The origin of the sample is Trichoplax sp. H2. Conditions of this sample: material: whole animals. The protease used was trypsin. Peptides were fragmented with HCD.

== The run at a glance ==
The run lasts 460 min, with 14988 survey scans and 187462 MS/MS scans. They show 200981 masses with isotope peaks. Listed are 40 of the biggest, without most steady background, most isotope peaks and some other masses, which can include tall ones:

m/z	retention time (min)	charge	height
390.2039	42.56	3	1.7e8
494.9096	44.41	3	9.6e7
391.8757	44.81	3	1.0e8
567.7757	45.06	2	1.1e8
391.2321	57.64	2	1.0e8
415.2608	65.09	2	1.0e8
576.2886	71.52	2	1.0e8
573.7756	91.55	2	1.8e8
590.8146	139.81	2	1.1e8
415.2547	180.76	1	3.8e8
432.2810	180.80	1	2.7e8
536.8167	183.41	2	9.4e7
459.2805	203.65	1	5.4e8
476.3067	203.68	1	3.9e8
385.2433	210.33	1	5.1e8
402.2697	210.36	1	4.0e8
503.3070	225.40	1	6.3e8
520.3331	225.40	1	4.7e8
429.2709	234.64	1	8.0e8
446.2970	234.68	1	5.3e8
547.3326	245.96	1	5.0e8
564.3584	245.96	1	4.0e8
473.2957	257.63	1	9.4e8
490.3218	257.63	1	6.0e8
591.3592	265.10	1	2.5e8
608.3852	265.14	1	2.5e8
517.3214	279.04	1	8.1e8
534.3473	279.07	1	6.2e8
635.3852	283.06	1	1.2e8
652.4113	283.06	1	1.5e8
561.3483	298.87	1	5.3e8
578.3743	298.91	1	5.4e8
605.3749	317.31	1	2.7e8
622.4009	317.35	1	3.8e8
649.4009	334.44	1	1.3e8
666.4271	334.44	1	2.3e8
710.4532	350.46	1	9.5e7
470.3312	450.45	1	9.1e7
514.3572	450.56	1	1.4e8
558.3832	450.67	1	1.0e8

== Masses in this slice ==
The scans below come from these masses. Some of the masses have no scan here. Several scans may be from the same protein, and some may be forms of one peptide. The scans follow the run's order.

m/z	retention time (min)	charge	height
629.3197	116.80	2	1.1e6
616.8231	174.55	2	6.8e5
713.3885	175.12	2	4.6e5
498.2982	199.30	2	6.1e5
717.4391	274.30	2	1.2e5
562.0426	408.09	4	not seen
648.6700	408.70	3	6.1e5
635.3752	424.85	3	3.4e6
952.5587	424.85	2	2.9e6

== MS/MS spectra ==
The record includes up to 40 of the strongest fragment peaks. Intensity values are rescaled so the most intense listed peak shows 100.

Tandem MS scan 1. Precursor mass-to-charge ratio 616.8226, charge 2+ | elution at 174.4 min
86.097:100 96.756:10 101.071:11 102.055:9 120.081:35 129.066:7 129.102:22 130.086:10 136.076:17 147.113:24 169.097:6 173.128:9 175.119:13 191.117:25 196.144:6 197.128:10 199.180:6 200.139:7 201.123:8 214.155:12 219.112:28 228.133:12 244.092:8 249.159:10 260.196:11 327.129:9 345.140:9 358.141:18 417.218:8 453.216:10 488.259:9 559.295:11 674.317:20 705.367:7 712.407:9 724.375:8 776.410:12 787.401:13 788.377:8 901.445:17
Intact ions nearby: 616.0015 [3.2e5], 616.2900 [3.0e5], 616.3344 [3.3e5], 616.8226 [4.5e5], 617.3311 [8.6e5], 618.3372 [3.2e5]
Ion assignments:
- 175.12: y1 +R
- 417.22: y5
- 488.26: y6 +A
- 559.30: y7 +A
- 674.32: y8 +D
- 787.40: y9 +L
- 901.45: y10 +N
- 219.11: b2 +AF
- 191.12: a2
- 101.07: internal AG-CO
- 129.07: internal AG
- 200.14: internal IN-CO
- 228.13: internal IN
- 86.10: imm L/I
- 120.08: imm F
Proposed sequence: AFINLDAAGAGGR (0.99)

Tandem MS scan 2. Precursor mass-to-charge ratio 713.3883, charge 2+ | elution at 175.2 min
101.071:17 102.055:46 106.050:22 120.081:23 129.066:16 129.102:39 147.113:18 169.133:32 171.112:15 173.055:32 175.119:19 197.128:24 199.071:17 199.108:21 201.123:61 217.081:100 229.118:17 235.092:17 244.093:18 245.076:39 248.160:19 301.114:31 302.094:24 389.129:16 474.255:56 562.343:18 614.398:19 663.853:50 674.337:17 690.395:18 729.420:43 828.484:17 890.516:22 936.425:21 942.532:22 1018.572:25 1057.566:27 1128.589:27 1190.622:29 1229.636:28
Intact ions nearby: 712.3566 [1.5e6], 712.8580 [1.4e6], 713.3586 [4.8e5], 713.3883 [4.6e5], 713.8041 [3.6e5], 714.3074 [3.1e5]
Ion assignments:
- 175.12: y1 +R
- 614.40: y6
- 729.42: y7 +D
- 828.48: y8 +V
- 942.53: y9 +N
- 1057.57: y10 +D
- 1128.59: y11 +A
- 1229.64: y12 +T
- 663.85: y13²⁺ +P
- 197.13: b2 +VP
- 936.43: b10-H2O
- 169.13: a2
- 301.11: internal ADN
Proposed sequence: VPTADNVDAAIIAR (0.99)

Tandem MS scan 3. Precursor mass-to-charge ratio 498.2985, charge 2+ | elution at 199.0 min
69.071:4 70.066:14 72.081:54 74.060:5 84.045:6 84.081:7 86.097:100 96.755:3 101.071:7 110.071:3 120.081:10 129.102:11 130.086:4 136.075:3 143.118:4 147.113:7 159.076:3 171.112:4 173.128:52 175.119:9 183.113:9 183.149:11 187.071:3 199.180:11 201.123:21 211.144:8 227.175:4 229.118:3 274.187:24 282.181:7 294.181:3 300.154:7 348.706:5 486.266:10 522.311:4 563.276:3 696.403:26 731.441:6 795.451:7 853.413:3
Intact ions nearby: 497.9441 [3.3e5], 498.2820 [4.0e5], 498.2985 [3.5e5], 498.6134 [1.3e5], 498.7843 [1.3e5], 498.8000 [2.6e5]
Ion assignments:
- 175.12: y1 +R
- 274.19: y2 +V
- 486.27: y4 +PD
- 696.40: y6 +PL
- 348.71: y6²⁺
- 201.12: b2 +IS
- 183.11: b2-H2O
- 282.18: b3-H2O
- 173.13: a2
- 183.15: internal PL-CO
- 211.14: internal PL
- 70.07: imm P
- 72.08: imm V
- 86.10: imm L/I
Proposed sequence: ISVPLPDVR (0.99)

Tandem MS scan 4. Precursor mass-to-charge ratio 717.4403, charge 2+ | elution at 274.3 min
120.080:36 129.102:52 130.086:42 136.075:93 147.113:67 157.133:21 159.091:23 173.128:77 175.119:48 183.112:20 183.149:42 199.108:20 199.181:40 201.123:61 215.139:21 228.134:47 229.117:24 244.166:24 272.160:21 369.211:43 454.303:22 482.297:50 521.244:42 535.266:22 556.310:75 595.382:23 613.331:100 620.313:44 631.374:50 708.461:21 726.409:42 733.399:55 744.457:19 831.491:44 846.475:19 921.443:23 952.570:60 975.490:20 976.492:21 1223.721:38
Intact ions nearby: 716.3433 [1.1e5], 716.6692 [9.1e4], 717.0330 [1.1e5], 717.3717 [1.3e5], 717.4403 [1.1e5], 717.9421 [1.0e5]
Ion assignments:
- 147.11: y1 +K
- 556.31: y6
- 613.33: y7 +G
- 726.41: y8 +I
- 952.57: y10 +LL
- 1223.72: y13 +TGI
- 369.21: b4
- 482.30: b5 +I
- 595.38: b6 +L
- 708.46: b7 +L
- 129.10: y1-H2O
- 130.09: y1-NH3
- 183.15: a2
- 454.30: a5
- 272.16: internal TGI
Proposed sequence: LPTGILLIGPPGTGK (0.99)

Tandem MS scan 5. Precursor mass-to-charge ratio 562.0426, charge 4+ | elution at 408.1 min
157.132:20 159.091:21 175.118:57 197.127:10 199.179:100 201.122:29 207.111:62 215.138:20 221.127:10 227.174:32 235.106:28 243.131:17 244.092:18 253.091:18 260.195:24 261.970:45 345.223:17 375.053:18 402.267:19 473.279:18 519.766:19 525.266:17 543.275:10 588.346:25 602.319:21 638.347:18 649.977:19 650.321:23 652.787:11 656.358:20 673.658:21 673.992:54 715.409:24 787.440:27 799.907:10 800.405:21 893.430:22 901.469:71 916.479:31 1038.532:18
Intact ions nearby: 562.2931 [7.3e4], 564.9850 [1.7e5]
Ion assignments:
- 175.12: y1 +R
- 345.22: y3 +AV
- 473.28: y4 +Q
- 602.32: y5 +E
- 715.41: y6 +L
- 901.47: y8 +GE
- 1038.53: y9 +H
- 519.77: y9²⁺
- 799.91: y13²⁺
- 649.98: y16³⁺ +YAD
- 673.66: y17³⁺ +A
- 227.17: b2 +LL
- 199.18: a2
- 207.11: internal AY-CO
- 215.14: internal EL-CO
- 235.11: internal AY
- 243.13: internal EL
- 253.09: internal DH
Proposed sequence: LLAYADHYLFHGELEQAVR (0.99)

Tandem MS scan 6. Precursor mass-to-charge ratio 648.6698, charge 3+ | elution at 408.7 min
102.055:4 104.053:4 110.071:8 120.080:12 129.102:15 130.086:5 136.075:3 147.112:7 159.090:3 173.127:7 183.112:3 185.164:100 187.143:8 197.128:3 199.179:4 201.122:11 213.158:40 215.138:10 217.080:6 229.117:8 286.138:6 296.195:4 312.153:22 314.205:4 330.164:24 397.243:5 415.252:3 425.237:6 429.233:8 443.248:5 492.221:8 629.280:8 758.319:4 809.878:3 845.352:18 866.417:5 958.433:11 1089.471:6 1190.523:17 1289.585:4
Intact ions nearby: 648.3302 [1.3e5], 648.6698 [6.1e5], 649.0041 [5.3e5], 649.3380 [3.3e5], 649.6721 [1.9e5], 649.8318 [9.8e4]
Ion assignments:
- 147.11: y1 +K
- 492.22: y4 +C(cam)GQ
- 629.28: y5 +H
- 758.32: y6 +E
- 845.35: y7 +S
- 958.43: y8 +I
- 1089.47: y9 +M
- 1190.52: y10 +T
- 1289.59: y11 +V
- 809.88: y14²⁺ +DTL
- 866.42: y15²⁺ +L
- 213.16: b2 +IV
- 129.10: y1-H2O
- 130.09: y1-NH3
- 185.16: a2
- 173.13: internal VT-CO
- 183.11: internal VT-H2O
- 187.14: internal TL-CO
- 197.13: internal TL-H2O
- 201.12: internal VT
- 215.14: internal TL
- 217.08: internal DT
- 229.12: internal LD
- 296.20: internal TLV-H2O
- 312.15: internal LDT-H2O
- 314.21: internal TLV
- 330.16: internal LDT
- 415.25: internal TLVT
- 429.23: internal VLDT
- 443.25: internal LDTL
- 102.06: imm E
- 104.05: imm M
- 110.07: imm H
Proposed sequence: IVLDTLVTMISEHC(cam)GQK (0.99)

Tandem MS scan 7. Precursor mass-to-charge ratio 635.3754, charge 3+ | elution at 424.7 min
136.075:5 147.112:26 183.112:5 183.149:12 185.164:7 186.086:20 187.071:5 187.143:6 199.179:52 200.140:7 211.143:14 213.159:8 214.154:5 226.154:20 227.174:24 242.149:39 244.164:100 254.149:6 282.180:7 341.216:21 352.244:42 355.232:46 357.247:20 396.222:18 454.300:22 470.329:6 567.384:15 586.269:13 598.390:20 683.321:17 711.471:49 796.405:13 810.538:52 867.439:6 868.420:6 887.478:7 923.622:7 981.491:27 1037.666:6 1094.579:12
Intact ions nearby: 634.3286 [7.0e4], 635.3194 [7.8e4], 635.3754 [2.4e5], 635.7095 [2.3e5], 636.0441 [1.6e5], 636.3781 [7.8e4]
Ion assignments:
- 147.11: y1 +K
- 244.16: y2 +P
- 357.25: y3 +I
- 470.33: y4 +I
- 598.39: y5 +Q
- 711.47: y6 +L
- 810.54: y7 +V
- 923.62: y8 +I
- 1037.67: y9 +N
- 227.17: b2 +LL
- 586.27: b5 +DDE
- 683.32: b6 +P
- 796.41: b7 +L
- 867.44: b8 +A
- 981.49: b9 +N
- 226.15: y2-H2O
- 199.18: a2
- 183.15: internal PL-CO
- 185.16: internal IV-CO
- 186.09: internal AN
- 211.14: internal PL
- 213.16: internal IV
- 214.15: internal LQ-CO
- 242.15: internal LQ
- 282.18: internal PLA
- 341.22: internal VLQ
- 355.23: internal LQI
- 396.22: internal PLAN
- 454.30: internal IVLQ
Proposed sequence: LLDDEPLANIVLQIIPK (0.99)

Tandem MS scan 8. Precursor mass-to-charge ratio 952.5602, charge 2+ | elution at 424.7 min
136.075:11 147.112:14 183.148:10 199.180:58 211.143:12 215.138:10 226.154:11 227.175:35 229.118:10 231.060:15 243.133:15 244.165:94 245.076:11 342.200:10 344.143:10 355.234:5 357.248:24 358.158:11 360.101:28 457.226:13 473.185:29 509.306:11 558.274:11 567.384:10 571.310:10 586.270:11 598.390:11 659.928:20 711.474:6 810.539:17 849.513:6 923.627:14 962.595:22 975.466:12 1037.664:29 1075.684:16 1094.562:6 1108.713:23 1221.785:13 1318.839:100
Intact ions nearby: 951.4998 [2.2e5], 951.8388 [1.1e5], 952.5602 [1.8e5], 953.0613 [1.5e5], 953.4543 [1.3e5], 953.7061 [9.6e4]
The same neutral mass as scan 7, at another charge and at about the same time. Recurring here: scan 7's y1, y2, y3, y5, y6, y7, y8 and y9.
Ion assignments:
- 147.11: y1 +K
- 244.17: y2 +P
- 357.25: y3 +I
- 598.39: y5 +QI
- 711.47: y6 +L
- 810.54: y7 +V
- 923.63: y8 +I
- 1037.66: y9 +N
- 1108.71: y10 +A
- 1221.79: y11 +L
- 1318.84: y12 +P
- 659.93: y12²⁺
- 227.18: b2 +LL
- 342.20: b3 +D
- 457.23: b4 +D
- 586.27: b5 +E
- 1094.56: b10
- 226.15: y2-H2O
- 199.18: a2
- 558.27: a5
- 183.15: internal PL-CO
- 211.14: internal PL
- 229.12: internal LD
- 231.06: internal DD
- 245.08: internal DE
- 344.14: internal LDD
- 355.23: internal LQI
- 360.10: internal DDE
- 473.19: internal LDDE
- 509.31: internal PLANI
Proposed sequence: LLDDEPLANIVLQIIPK (0.99)

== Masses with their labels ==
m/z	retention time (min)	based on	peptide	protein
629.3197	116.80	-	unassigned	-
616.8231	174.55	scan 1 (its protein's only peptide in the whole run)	AFINLDAAGAGGR	Uncharacterized protein (B3S2G0) (rests on one peptide)
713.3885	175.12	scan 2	VPTADNVDAAIIAR	AAA+ ATPase domain-containing protein (B3S8H3)
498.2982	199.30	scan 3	ISVPLPDVR	AAA+ ATPase domain-containing protein (B3S8H3)
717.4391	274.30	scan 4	LPTGILLIGPPGTGK	AAA+ ATPase domain-containing protein (B3S8H3)
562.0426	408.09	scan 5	LLAYADHYLFHGELEQAVR	MICOS complex subunit MIC60 (B3S3B5)
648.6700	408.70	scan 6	IVLDTLVTMISEHC(cam)GQK	Phenylalanine--tRNA ligase beta subunit (B3RZG9)
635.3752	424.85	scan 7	LLDDEPLANIVLQIIPK	MICOS complex subunit MIC60 (B3S3B5)
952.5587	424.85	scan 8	LLDDEPLANIVLQIIPK	MICOS complex subunit MIC60 (B3S3B5)

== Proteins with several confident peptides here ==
- Scans 2, 3 and 4: 3 peptides of AAA+ ATPase domain-containing protein (TRIADDRAFT_31113, B3S8H3, Trichoplax adhaerens). These scans cover residues 105-119, 236-244 and 257-270 of its 506 residues.
- Scans 5, 7 and 8: 2 peptides of MICOS complex subunit MIC60 (TRIADDRAFT_28229, B3S3B5, Trichoplax adhaerens). These scans cover residues 124-140 and 212-230 of its 275 residues.